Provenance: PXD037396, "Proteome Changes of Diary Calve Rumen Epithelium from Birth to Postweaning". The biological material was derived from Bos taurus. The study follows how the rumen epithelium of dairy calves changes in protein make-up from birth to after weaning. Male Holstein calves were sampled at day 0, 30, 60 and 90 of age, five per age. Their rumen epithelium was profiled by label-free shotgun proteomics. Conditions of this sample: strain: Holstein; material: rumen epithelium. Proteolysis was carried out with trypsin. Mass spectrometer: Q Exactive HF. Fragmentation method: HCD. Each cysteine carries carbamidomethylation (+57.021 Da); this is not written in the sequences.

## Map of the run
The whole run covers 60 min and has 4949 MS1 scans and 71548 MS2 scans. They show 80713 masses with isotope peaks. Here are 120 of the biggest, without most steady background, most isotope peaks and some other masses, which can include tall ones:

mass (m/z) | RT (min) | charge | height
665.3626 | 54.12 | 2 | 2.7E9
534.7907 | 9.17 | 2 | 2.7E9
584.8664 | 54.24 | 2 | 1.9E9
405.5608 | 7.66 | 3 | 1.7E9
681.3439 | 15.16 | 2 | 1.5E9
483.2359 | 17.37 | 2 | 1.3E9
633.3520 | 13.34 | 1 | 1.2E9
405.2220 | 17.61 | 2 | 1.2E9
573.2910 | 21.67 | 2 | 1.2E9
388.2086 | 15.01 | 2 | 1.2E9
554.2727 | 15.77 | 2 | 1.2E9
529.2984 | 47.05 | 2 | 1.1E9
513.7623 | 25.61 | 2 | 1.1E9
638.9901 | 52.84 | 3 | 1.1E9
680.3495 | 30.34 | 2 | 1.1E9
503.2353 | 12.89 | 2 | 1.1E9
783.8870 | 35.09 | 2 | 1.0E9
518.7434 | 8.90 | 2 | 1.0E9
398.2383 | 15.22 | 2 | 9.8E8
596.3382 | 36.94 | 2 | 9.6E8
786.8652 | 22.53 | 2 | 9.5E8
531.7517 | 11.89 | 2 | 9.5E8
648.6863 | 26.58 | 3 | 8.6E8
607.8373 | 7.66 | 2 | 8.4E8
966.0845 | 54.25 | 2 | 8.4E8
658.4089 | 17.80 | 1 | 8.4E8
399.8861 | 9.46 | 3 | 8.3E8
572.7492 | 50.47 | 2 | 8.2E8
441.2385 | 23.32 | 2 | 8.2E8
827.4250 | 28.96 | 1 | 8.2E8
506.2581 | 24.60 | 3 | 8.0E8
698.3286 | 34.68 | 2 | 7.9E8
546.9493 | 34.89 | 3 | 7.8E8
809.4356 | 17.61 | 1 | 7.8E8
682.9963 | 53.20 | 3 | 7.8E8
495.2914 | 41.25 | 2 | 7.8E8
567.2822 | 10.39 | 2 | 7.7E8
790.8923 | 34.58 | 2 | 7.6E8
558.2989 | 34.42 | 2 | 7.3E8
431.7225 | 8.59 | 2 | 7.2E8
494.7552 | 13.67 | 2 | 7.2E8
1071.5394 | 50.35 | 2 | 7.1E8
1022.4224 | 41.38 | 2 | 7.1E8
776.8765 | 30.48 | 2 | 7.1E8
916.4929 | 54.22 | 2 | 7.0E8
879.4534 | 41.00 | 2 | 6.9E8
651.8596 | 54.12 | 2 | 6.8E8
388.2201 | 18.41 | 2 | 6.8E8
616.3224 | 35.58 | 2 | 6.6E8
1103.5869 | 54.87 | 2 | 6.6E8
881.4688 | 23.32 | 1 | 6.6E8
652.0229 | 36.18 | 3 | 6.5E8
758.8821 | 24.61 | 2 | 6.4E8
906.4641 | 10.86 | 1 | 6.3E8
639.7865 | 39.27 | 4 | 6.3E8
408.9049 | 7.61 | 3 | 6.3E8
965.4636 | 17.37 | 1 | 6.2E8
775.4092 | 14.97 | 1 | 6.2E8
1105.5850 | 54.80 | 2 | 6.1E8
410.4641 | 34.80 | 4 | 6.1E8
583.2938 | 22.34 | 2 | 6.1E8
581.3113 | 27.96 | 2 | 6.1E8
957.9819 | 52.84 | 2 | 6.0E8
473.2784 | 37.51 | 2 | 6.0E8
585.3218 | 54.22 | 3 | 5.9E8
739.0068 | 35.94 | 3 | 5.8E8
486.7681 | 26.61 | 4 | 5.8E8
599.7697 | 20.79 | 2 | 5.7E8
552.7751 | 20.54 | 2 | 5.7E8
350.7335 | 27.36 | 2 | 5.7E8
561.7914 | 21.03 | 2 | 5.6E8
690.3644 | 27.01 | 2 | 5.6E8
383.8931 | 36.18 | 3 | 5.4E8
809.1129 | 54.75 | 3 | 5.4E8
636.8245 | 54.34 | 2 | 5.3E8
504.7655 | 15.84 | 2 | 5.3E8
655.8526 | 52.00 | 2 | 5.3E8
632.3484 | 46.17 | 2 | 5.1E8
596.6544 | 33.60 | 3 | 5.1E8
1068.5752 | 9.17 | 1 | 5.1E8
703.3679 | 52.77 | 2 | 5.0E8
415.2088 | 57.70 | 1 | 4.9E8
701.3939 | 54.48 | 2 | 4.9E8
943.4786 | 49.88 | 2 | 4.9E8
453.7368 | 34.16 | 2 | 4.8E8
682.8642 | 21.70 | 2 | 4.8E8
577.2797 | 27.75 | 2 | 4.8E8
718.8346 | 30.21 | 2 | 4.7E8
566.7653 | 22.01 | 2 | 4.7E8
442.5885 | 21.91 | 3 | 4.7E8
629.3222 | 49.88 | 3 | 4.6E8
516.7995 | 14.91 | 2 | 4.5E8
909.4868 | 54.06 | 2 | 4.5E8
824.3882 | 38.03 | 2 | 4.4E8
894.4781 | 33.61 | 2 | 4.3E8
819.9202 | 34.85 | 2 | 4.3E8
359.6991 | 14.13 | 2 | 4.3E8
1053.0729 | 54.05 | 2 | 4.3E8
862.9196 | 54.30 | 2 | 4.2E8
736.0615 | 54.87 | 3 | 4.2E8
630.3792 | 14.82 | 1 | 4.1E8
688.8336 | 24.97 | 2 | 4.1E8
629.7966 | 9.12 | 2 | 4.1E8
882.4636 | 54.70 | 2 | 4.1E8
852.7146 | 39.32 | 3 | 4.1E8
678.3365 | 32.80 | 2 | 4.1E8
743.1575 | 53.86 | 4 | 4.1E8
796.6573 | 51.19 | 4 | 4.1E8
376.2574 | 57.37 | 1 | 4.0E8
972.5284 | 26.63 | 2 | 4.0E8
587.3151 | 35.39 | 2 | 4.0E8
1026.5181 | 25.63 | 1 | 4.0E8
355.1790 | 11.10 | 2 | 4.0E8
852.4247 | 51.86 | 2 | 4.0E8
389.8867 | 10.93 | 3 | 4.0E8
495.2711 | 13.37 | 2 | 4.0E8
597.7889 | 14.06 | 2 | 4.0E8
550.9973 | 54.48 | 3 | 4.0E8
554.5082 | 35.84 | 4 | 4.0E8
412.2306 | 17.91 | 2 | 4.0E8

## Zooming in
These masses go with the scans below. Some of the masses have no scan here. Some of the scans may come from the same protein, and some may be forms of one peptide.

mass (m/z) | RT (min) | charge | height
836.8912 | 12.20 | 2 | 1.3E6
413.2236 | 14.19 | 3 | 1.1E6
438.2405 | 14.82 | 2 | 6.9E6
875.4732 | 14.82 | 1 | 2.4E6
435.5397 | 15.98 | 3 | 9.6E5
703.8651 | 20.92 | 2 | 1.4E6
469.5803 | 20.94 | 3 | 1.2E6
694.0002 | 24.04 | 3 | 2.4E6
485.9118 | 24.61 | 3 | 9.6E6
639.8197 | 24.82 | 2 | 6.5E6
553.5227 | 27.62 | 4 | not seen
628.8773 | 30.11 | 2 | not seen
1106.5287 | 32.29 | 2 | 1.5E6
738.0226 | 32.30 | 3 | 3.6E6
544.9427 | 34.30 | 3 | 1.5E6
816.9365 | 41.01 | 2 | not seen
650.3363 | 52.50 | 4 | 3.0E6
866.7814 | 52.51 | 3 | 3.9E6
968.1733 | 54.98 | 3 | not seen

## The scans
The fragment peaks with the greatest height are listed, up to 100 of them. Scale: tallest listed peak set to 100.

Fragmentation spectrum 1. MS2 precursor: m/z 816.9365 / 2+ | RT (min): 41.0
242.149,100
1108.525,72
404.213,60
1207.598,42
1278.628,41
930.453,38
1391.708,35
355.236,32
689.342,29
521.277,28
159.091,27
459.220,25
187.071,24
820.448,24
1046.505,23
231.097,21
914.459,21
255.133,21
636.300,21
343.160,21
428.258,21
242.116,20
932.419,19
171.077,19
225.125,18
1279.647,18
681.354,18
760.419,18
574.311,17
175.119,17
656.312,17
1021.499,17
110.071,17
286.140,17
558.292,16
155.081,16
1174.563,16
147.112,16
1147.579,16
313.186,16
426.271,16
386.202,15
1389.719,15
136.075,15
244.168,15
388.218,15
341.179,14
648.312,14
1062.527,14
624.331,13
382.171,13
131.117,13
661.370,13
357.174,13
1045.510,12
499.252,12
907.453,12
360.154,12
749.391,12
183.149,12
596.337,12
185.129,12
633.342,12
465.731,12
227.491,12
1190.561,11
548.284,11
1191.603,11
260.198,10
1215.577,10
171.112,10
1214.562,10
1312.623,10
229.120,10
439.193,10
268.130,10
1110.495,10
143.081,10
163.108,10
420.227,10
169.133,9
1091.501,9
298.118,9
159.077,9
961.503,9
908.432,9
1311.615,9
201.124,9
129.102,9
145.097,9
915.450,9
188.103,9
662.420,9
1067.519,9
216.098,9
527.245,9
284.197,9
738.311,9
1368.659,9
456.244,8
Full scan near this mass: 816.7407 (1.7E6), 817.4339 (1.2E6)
Assignments: y1-H2O (129.102) | y1 (147.112) | b2-NH3 (225.125) | b2 (242.149) | y2 (260.198) | internal-LAV (284.197) | internal-QLA (313.186) | b3 (355.236) | internal-NSAL (386.202) | y3 (420.227) | b4 (426.271) | y4 (521.277) | y5 (636.300) | y6 (749.391) | y8 (907.453) | y9 (1021.499) | y10-NH3 (1091.501) | y10 (1108.525) | y11-NH3 (1190.561) | y11 (1207.598) | y12 (1278.628) | y13 (1391.708)
Likeliest peptide: LQLAVSNSALDTCIK
How sure: very high

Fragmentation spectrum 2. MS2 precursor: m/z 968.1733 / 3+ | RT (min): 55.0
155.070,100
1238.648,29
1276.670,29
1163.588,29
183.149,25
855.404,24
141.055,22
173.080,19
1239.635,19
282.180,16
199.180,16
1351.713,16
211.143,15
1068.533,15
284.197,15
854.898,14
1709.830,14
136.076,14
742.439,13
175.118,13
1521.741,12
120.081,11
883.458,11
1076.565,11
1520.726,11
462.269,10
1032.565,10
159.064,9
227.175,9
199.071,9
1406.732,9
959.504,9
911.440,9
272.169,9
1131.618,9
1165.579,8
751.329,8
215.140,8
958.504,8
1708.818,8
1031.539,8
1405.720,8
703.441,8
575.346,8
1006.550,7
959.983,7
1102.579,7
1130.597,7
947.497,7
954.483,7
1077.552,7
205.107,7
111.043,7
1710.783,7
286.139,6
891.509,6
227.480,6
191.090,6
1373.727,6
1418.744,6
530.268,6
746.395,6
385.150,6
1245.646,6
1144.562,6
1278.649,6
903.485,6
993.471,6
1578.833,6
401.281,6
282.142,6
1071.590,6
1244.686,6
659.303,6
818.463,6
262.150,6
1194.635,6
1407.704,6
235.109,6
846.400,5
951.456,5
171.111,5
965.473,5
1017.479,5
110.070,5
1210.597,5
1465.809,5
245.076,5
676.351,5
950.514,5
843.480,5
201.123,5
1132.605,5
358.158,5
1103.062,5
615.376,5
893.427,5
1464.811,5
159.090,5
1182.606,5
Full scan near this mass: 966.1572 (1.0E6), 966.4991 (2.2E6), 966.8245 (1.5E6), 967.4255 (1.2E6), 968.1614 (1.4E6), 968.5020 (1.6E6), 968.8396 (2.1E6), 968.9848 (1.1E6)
Assignments: imm(H) (110.070) | imm(F) (120.081) | y1 (175.118) | b3-H2O (282.142) | y3 (401.281) | y12++ (676.351) | y6 (746.395) | y7 (883.458) | y8 (954.483) | y9 (1068.533) | y20++ (1144.562) | y10-H2O (1163.588) | y11 (1238.648) | y22++ (1245.646) | y12 (1351.713) | y13 (1464.811) | y13 isotope (1465.809) | y14 (1578.833)
Likeliest peptide: TTPIAMSFAQFENLLGINAHTEDLLR
How sure: high

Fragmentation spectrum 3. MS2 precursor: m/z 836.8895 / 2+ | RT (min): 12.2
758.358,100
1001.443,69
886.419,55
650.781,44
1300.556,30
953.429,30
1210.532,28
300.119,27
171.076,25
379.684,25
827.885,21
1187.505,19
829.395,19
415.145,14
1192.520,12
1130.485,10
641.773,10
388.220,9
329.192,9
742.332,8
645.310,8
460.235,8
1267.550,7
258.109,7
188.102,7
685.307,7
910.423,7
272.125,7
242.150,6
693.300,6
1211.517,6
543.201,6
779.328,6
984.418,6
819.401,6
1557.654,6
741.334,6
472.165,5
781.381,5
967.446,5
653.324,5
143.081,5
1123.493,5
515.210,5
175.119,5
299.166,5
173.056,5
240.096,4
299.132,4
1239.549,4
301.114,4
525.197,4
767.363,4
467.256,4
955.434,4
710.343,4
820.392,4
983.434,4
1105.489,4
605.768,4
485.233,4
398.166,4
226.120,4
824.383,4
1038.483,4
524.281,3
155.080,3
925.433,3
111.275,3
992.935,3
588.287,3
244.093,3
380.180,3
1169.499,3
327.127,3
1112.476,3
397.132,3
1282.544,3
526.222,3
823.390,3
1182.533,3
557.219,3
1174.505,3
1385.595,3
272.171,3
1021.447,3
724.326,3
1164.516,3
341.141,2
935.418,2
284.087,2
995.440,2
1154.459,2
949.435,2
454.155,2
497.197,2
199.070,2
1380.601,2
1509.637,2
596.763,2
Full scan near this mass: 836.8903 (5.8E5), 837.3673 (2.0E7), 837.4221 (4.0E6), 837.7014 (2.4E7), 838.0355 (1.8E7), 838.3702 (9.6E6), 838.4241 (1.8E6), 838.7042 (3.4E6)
Assignments: no ion series assigned
Likeliest peptide: unassigned

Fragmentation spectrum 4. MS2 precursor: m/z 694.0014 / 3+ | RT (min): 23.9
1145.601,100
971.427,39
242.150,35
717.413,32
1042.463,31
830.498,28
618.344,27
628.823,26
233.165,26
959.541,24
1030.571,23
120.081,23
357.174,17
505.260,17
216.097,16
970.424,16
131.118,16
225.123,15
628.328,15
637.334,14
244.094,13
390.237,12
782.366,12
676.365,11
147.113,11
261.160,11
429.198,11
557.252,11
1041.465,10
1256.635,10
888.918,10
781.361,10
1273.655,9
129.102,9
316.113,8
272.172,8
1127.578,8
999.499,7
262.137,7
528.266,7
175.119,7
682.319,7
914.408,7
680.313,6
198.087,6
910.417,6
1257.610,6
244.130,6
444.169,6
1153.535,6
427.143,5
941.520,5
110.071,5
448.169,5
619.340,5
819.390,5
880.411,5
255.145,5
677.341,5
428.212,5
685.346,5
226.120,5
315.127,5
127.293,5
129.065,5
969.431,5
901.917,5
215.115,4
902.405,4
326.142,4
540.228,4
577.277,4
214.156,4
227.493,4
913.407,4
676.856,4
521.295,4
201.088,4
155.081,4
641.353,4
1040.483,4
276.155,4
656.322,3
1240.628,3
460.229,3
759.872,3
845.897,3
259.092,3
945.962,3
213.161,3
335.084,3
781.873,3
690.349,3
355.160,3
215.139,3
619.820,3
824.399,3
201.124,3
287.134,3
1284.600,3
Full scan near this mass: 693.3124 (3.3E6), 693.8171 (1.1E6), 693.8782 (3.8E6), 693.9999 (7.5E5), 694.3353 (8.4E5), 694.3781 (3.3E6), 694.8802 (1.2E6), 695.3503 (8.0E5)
Assignments: imm(F) (120.081) | y1-H2O (129.102) | y1 (147.113) | a2 (233.165) | b2 (261.160) | y2 (276.155) | y5 (690.349) | y6 (819.390) | y13++ (845.897) | y14++ (910.417)
Likeliest peptide: FLEEEQSLQ[Deamidated]REREEEK
How sure: very low
Also possible: FLEEEQ[Deamidated]SLQREREEEK - very low
Positional isomers that this scan does not fully resolve.

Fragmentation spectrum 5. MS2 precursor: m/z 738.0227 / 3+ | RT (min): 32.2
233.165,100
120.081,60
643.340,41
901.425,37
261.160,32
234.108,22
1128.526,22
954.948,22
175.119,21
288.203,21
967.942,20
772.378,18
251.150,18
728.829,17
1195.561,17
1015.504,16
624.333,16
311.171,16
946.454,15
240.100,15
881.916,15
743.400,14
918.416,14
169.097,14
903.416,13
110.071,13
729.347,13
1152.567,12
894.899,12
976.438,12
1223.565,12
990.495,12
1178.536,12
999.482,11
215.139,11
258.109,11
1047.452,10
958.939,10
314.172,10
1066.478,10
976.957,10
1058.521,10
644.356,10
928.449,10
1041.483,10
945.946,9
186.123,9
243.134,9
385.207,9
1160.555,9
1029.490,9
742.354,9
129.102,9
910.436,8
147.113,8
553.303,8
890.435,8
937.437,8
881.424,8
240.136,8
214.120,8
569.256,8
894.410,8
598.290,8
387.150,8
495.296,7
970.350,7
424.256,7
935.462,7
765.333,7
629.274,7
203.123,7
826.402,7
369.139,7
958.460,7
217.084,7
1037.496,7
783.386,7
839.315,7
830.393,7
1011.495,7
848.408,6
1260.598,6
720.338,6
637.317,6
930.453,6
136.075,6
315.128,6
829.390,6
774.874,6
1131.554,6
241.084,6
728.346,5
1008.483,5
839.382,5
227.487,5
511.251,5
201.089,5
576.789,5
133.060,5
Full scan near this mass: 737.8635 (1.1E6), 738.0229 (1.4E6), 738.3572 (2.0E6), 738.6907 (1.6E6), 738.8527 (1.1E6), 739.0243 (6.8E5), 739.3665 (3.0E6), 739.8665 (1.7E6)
Assignments: imm(H) (110.071) | imm(F) (120.081) | y1 (175.119) | a2 (233.165) | b2 (261.160) | y2 (288.203) | internal-EQE-H2O (369.139) | internal-EQE (387.150) | b9-NH3++ (569.256) | y9++ (598.290) | y5 (643.340) | y6 (772.378) | y12-NH3++ (774.874) | y12++ (783.386) | y13-NH3++ (839.382) | y7 (901.425) | y14-NH3++ (903.416) | y15-NH3++ (967.942) | y15++ (976.438) | b8-H2O (999.482) | y8-NH3 (1041.483) | y8 (1058.521) | y9-NH3 (1178.536) | y9 (1195.561)
Likeliest peptide: FLEQEEQLHR[Deamidated]EEPEELR
How sure: high

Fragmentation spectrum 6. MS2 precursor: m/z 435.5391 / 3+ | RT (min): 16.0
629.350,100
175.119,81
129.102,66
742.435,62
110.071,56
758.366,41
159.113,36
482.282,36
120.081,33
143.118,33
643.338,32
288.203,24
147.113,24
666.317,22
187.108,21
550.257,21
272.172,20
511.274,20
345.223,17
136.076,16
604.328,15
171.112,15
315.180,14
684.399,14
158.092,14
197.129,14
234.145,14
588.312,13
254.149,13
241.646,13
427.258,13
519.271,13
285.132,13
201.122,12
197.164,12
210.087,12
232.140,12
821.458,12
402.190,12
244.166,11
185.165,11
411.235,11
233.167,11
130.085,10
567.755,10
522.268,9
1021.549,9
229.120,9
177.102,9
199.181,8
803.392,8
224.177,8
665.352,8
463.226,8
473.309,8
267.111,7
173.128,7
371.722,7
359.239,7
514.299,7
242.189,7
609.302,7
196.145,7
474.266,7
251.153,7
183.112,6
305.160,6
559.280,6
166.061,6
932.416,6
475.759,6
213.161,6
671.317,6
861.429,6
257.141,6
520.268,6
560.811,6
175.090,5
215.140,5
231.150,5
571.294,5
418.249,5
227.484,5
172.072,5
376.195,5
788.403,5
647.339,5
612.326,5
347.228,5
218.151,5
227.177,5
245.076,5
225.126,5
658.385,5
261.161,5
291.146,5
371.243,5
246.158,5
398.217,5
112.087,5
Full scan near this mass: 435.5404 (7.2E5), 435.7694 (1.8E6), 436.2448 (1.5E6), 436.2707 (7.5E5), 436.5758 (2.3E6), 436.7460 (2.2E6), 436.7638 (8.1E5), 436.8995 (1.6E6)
Assignments: imm(H) (110.071) | imm(R-NH3) (112.087) | imm(Y) (136.076) | a2 (143.118) | y1-NH3 (158.092) | b2 (171.112) | y1 (175.119) | y7++ (402.190) | y4 (522.268) | y10++ (567.755) | y5 (609.302) | y6 (666.317) | y7 (803.392) | y8 (932.416)
Likeliest peptide: GLAMEHGSPYSR
How sure: very high

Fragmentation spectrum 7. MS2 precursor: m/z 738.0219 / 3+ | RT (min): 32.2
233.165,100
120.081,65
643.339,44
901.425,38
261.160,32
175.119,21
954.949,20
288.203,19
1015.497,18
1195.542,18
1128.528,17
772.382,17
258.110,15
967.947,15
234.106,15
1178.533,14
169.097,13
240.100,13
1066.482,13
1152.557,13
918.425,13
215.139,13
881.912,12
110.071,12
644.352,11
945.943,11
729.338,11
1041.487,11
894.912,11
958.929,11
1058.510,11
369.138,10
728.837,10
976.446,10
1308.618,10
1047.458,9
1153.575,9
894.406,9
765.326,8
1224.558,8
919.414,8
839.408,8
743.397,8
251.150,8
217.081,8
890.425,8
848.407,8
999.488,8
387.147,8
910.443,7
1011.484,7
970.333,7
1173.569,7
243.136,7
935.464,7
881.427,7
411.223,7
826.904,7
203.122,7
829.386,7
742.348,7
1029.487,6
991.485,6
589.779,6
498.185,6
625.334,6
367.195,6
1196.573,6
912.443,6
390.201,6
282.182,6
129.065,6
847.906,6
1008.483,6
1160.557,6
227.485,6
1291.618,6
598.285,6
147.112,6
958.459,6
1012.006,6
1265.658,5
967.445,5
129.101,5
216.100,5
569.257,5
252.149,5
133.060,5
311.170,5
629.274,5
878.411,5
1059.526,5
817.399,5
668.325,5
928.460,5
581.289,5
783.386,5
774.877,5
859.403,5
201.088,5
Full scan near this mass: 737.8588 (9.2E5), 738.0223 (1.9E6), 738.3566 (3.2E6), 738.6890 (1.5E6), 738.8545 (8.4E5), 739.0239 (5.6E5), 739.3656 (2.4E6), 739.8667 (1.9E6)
The same precursor as scan 5 and at about the same time. Shared peaks include scan 5's y2, y5, y6, y7, y8, y9++, y12++ and y15++.
Assignments: imm(H) (110.071) | imm(F) (120.081) | y1 (175.119) | internal-LE-CO (215.139) | a2 (233.165) | internal-EQ-H2O (240.100) | internal-LE (243.136) | internal-LH (251.150) | internal-EQ (258.110) | b2 (261.160) | y2 (288.203) | b3 (390.201) | b9-NH3++ (569.257) | y9-NH3++ (589.779) | y9++ (598.285) | y5-H2O (625.334) | y5 (643.339) | y6 (772.382) | y12++ (783.386) | y13++ (847.906) | y13++ isotope (848.407) | y7 (901.425) | y15-H2O++ (967.445) | y15-NH3++ (967.947) | y15++ (976.446) | b8-H2O (999.488) | y8-NH3 (1041.487) | y8 (1058.510) | y9-NH3 (1178.533) | y10-NH3 (1291.618)
Likeliest peptide: FLEQEEQLHR[Deamidated]EEPEELR
How sure: high

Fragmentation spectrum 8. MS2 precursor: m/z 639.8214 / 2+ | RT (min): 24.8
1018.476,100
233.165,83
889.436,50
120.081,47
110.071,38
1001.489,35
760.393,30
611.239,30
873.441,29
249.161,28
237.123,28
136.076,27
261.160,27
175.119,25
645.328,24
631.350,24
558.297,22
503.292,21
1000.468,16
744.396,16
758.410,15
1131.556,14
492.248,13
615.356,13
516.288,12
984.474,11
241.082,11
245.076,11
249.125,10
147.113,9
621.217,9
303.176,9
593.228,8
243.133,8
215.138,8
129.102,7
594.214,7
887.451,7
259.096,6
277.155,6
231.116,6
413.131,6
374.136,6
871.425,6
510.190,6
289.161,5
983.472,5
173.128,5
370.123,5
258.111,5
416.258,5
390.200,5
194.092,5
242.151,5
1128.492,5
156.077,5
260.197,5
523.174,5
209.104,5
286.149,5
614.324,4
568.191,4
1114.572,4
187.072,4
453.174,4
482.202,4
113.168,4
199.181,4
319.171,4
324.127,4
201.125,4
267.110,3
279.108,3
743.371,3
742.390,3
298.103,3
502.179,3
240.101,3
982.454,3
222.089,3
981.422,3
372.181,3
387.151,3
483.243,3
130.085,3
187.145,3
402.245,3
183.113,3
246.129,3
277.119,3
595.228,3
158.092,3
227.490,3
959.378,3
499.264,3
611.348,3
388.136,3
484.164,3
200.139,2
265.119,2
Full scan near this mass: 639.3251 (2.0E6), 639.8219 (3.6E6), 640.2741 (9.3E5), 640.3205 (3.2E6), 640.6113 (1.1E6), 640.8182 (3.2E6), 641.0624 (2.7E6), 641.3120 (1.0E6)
Assignments: imm(F) (120.081) | y1-NH3 (158.092) | y1 (175.119) | internal-LE-CO (215.138) | a2 (233.165) | internal-LQ (242.151) | internal-LE (243.133) | b2 (261.160) | y2-NH3 (286.149) | y2 (303.176) | internal-EEE-H2O (370.123) | y6-NH3++ (372.181) | internal-EEQ (387.151) | internal-EEE (388.136) | b3 (390.200) | y3 (416.258) | y4 (503.292) | y5-NH3 (614.324) | y5 (631.350) | y6-H2O (742.390) | y6-NH3 (743.371) | y6 (760.393) | y7-H2O (871.425) | y7 (889.436) | y8-H2O (1000.468) | y8 (1018.476) | y9 (1131.556)
Likeliest peptide: FLEEEQSLQR
How sure: very high
Another precursor seems to contribute: EFDELSPSAQR (2+, m/z 639.80): b2 (277.119) | y5 (558.297) | y6 (645.328) | y7 (758.410) | y8 (887.451)

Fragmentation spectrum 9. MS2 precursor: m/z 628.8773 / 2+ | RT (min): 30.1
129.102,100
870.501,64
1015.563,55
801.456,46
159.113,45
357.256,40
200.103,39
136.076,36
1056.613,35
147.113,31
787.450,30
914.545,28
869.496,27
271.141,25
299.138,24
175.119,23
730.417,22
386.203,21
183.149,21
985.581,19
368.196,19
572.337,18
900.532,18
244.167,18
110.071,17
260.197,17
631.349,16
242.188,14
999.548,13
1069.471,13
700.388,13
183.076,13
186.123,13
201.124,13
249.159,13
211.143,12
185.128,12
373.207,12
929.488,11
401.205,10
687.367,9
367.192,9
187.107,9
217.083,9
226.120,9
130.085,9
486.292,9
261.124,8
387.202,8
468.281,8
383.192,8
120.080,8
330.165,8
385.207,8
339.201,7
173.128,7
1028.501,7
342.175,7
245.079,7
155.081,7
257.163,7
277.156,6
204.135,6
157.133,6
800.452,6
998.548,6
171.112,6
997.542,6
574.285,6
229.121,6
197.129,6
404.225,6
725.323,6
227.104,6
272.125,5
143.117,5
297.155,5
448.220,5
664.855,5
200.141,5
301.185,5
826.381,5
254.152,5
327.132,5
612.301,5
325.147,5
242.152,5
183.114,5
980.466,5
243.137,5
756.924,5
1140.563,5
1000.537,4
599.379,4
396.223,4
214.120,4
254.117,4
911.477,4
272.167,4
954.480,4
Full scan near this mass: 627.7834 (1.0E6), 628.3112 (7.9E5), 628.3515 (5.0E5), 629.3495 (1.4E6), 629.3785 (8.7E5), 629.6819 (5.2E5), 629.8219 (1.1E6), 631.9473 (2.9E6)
Assignments: y1-H2O (129.102) | y1-NH3 (130.085) | y1 (147.113) | b2 (242.188) | y2 (260.197) | b3-H2O (339.201) | y3 (357.256) | y4-H2O (468.281) | y4 (486.292) | y10++ (572.337) | y5 (599.379) | y7 (787.450) | y8 (900.532) | b9 (997.542) | y9-NH3 (998.548) | y9 (1015.563)
Likeliest peptide: LKDISTLEPLK
How sure: low
Also possible: IKDLSTIEPLK - low
Leucine and isoleucine cannot be told apart here.

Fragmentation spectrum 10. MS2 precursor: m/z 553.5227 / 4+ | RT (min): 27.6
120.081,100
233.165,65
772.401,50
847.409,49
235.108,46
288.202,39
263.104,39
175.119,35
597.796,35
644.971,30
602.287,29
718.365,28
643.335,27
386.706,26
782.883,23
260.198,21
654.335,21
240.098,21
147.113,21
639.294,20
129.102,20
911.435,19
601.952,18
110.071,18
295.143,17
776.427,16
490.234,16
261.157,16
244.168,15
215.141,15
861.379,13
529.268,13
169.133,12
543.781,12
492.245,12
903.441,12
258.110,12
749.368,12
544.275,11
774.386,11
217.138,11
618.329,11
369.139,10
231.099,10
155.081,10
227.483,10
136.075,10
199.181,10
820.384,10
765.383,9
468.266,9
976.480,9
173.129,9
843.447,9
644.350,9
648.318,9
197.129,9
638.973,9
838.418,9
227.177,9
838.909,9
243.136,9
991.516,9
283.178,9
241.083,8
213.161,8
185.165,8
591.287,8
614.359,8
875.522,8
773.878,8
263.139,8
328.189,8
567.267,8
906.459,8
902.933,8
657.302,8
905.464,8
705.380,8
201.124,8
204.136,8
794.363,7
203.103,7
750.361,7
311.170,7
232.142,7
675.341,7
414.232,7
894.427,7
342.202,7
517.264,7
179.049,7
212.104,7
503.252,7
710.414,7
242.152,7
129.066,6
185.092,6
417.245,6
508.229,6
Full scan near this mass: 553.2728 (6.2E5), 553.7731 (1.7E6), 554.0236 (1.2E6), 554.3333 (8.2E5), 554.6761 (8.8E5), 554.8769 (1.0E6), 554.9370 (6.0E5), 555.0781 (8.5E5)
Against scan 7, this peptide measures about 0.98 Da lighter. The peaks in common include scan 7's b2, y1, y2 and y5. Shifted by that mass, divided by the ion's charge: that scan's y9++ to 597.796, y12++ to 782.883, y13++ to 847.409.
Assignments: imm(H) (110.071) | imm(F) (120.081) | y1 (175.119) | a2 (233.165) | b2 (261.157) | y2 (288.202) | y3 (417.245) | y8++ (529.268) | y9++ (597.796) | y5 (643.335) | y10++ (654.335) | y11++ (718.365) | y12-H2O++ (773.878) | y12-NH3++ (774.386) | y12++ (782.883) | y13++ (847.409) | y14-NH3++ (902.933) | y14-NH3++ isotope (903.441) | y14++ (911.435)
Likeliest peptide: FLEQEEQLHREEPEELR
How sure: very high

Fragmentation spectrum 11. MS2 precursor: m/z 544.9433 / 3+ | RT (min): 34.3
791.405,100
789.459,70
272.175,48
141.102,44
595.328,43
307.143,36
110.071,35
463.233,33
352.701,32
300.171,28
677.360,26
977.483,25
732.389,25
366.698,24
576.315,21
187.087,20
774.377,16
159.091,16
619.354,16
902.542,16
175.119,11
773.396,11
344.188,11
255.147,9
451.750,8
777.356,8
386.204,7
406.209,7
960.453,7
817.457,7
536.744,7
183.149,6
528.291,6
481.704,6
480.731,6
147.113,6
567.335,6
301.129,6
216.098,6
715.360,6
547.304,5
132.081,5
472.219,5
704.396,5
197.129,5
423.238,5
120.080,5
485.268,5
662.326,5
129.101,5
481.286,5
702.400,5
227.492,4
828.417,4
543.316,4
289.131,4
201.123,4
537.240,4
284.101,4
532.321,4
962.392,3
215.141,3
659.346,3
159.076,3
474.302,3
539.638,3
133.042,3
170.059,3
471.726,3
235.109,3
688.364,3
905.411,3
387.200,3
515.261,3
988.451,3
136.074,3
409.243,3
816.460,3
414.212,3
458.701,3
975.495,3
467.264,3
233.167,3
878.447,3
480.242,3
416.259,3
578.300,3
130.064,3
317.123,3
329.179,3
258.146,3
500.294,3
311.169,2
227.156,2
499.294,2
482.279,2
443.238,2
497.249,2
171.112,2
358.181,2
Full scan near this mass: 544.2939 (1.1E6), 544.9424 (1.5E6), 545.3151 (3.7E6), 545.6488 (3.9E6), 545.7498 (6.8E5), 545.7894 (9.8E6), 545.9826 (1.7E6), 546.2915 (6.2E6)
Assignments: imm(W) (159.091) | y1 (175.119) | y3 (416.259) | a4 (500.294) | b4 (528.291) | y4 (547.304) | y5 (662.326) | y6 (777.356) | y8 (905.411) | y9-H2O (988.451)
Likeliest peptide: KNWVVTGADDMQIR
How sure: high
Another precursor seems to contribute: LWNTLGVCK (2+, m/z 545.79): y1 (147.113) | b2 (300.171) | y2 (307.143) | y3 (406.209) | b3 (414.212) | y4 (463.233) | b4 (515.261) | y5 (576.315) | y6 (677.360) | y7 (791.405) | y8 (977.483)

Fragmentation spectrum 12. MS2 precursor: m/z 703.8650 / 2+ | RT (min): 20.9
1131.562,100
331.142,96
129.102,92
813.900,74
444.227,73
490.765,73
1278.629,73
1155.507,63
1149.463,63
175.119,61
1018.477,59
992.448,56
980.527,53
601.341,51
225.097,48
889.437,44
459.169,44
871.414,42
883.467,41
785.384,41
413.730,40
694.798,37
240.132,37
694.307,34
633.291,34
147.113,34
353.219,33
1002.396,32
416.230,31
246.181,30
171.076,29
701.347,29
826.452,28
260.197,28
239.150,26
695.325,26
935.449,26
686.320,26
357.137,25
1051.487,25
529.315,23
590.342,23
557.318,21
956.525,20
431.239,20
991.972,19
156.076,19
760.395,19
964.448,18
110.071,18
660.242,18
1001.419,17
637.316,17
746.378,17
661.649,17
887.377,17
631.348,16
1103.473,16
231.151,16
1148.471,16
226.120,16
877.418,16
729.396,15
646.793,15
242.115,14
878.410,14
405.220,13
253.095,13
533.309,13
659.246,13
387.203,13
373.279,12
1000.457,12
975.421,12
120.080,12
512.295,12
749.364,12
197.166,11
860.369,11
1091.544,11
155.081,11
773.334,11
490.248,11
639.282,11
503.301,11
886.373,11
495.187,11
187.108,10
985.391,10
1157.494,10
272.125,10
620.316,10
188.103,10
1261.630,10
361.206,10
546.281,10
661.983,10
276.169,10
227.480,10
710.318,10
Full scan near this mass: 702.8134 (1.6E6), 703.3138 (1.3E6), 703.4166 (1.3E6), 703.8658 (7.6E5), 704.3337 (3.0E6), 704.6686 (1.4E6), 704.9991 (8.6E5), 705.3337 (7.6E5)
Compared with scan 8, the neutral mass is about 128.09 Da heavier. Shared peaks include that scan's y1, y5, y6, y7, y8 and y9.
Assignments: imm(F) (120.080) | y1 (175.119) | b2 (276.169) | y5 (631.348) | y6 (760.395) | y7 (889.437) | y8 (1018.477) | y9 (1131.562) | y10 (1278.629)
Likeliest peptide: KFLEEEQSLQR
How sure: very high

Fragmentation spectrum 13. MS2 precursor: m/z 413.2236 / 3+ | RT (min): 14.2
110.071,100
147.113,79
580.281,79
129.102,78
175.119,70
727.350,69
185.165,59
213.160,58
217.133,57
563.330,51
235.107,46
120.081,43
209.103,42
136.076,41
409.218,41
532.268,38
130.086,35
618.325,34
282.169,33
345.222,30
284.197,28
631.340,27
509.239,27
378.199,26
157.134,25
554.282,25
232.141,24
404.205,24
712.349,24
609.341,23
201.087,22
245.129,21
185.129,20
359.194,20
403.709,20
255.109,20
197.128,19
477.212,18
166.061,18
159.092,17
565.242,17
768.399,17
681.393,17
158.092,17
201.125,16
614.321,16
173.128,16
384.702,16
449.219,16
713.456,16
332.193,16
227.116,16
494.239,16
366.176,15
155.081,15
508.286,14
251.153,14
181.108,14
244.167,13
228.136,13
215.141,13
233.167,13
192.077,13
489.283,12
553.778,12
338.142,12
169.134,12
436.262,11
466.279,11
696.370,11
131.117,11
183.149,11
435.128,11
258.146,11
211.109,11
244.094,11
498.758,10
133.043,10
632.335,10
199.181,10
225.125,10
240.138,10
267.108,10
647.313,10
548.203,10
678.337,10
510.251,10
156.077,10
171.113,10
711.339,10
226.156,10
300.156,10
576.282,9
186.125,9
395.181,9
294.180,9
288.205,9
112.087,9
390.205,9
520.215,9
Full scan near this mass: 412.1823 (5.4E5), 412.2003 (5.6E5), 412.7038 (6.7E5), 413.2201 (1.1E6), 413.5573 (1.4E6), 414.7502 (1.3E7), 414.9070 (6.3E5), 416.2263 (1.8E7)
Assignments: imm(H) (110.071) | y1-H2O (129.102) | y1-NH3 (130.086) | y1 (147.113) | b2-NH3 (225.125) | y2-NH3 (258.146) | y3 (332.193) | y7++ (384.702) | y9++ (498.758) | y5 (532.268) | y10-H2O++ (553.778) | y6 (631.340) | y7 (768.399)
Likeliest peptide: LQDLHVAEGQK
How sure: very high

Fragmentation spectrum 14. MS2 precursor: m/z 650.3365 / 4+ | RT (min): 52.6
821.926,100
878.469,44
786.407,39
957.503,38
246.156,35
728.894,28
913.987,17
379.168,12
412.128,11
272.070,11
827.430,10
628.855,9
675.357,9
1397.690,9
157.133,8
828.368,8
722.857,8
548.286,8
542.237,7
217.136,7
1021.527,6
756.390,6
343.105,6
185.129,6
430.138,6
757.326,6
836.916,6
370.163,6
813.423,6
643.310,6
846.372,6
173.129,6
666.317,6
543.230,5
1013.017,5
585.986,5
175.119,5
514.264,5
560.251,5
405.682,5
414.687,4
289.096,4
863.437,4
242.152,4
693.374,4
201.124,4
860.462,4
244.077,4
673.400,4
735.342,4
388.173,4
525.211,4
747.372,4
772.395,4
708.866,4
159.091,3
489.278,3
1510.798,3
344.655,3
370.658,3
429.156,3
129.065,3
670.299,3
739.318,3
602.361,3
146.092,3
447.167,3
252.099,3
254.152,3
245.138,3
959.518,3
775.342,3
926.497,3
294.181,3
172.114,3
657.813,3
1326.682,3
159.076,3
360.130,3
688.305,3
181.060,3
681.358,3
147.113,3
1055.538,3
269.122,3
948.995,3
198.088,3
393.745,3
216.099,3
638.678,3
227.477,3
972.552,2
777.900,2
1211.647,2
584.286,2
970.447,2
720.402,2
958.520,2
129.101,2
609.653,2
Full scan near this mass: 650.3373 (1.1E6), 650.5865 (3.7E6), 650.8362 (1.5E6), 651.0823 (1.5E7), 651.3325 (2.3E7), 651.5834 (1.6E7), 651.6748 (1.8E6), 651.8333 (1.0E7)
Assignments: internal-AI-CO (157.133) | internal-AS (159.076) | internal-SL-CO (173.129) | y1 (175.119) | internal-AI (185.129) | internal-SL (201.124) | a2 (244.077) | y4++ (245.138) | y2 (246.156) | b2 (272.070) | b3 (343.105) | y7++ (393.745) | b4-H2O (412.128) | b4 (430.138) | y4 (489.278) | b5-H2O (525.211) | b5 (543.230) | y15+++ (548.286) | y16+++ (585.986) | y5 (602.361) | y17+++ (609.653) | y11++ (628.855) | y6 (673.400) | y12++ (693.374) | y13++ (728.894) | y14-NH3++ (777.900) | y14++ (786.407) | y15-NH3++ (813.423) | y15++ (821.926) | y16++ (878.469) | y17++ (913.987) | y9 (972.552)
Likeliest peptide: [Gln->pyro-Glu]-QCASLQTAIADAEQRGELALKDAR
How sure: high

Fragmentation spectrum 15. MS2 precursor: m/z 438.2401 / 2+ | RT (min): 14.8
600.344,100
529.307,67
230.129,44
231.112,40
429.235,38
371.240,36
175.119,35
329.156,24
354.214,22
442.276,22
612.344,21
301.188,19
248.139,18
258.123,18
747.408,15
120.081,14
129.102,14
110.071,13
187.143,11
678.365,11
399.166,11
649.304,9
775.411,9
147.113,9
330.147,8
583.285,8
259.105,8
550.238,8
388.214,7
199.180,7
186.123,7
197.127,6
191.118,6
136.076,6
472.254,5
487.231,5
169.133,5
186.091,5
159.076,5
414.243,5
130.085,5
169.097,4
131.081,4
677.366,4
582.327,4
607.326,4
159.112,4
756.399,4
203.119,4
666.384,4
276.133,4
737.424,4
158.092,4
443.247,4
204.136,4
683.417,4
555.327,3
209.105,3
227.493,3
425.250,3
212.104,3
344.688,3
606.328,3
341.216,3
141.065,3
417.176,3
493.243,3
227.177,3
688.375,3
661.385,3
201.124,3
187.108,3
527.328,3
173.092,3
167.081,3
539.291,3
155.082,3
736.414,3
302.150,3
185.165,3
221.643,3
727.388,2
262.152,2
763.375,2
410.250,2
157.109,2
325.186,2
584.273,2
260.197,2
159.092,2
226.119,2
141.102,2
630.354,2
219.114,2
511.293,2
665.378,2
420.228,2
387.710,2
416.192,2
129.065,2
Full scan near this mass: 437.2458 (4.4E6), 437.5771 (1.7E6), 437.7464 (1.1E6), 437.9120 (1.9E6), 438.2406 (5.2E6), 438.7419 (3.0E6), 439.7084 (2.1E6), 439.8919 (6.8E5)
Assignments: imm(F) (120.081) | internal-AS-CO (131.081) | internal-AS-H2O (141.065) | internal-AP-CO (141.102) | y1-H2O (157.109) | y1-NH3 (158.092) | internal-AS (159.076) | internal-AP (169.097) | internal-PV-CO (169.133) | y1 (175.119) | internal-FA-CO (191.118) | internal-PV (197.127) | internal-FA (219.114) | y4++ (221.643) | a2 (248.139) | b2-H2O (258.123) | b2-NH3 (259.105) | b2 (276.133) | b3-H2O (329.156) | b3-NH3 (330.147) | y3-NH3 (354.214) | y3 (371.240) | b4-H2O (416.192) | b4-NH3 (417.176) | y4-NH3 (425.250) | parent-H2O++ (429.235) | y4 (442.276) | b5-H2O (487.231) | y5-H2O (511.293) | y5 (529.307) | y6 (600.344) | y7 (747.408)
Likeliest peptide: QFASAPVR
How sure: very high

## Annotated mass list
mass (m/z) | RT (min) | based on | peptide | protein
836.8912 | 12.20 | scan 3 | no label | -
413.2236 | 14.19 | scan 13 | LQDLHVAEGQK | MYLK
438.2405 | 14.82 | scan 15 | QFASAPVR | TCHH
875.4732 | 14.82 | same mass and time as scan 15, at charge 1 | QFASAPVR | TCHH
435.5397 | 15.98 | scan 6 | GLAMEHGSPYSR | PLVAP
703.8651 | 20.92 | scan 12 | KFLEEEQSLQR | TCHH
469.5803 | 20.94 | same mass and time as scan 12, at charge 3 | KFLEEEQSLQR | TCHH
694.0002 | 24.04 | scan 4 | FLEEEQSLQ[Deamidated]REREEEK (only a guess) | TCHH, if the peptide is right
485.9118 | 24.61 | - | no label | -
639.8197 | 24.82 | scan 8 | FLEEEQSLQR | TCHH
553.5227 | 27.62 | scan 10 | FLEQEEQLHREEPEELR | TCHH
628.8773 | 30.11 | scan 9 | LKDISTLEPLK (I or L uncertain) | ANP32B (or a close relative)
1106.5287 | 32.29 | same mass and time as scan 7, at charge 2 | FLEQEEQLHR[Deamidated]EEPEELR | TCHH
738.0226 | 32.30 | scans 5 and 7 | FLEQEEQLHR[Deamidated]EEPEELR | TCHH
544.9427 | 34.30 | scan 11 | KNWVVTGADDMQIR | COPB2
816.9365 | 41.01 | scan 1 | LQLAVSNSALDTCIK | PLVAP
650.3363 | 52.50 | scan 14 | [Gln->pyro-Glu]-QCASLQTAIADAEQRGELALKDAR | KRT75 (or a close relative)
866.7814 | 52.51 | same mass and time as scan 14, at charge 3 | [Gln->pyro-Glu]-QCASLQTAIADAEQRGELALKDAR | KRT75 (or a close relative)
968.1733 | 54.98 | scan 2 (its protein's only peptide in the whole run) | TTPIAMSFAQFENLLGINAHTEDLLR | GPCPD1 (rests on one peptide)

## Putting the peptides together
- Scans 1 and 6: 2 peptides of Plasmalemma vesicle associated protein (PLVAP, Q3ZC85). These scans cover residues 2-13 and 377-391 of its 442 residues.
- Scans 5, 7, 8, 10, 12 and 15: 4 peptides of Trichohyalin (TCHH, A0A3Q1LZM5). These scans cover residues 1259-1269, 1285-1301 and 1390-1397 of its 1414 residues. Scan 4 may belong here too.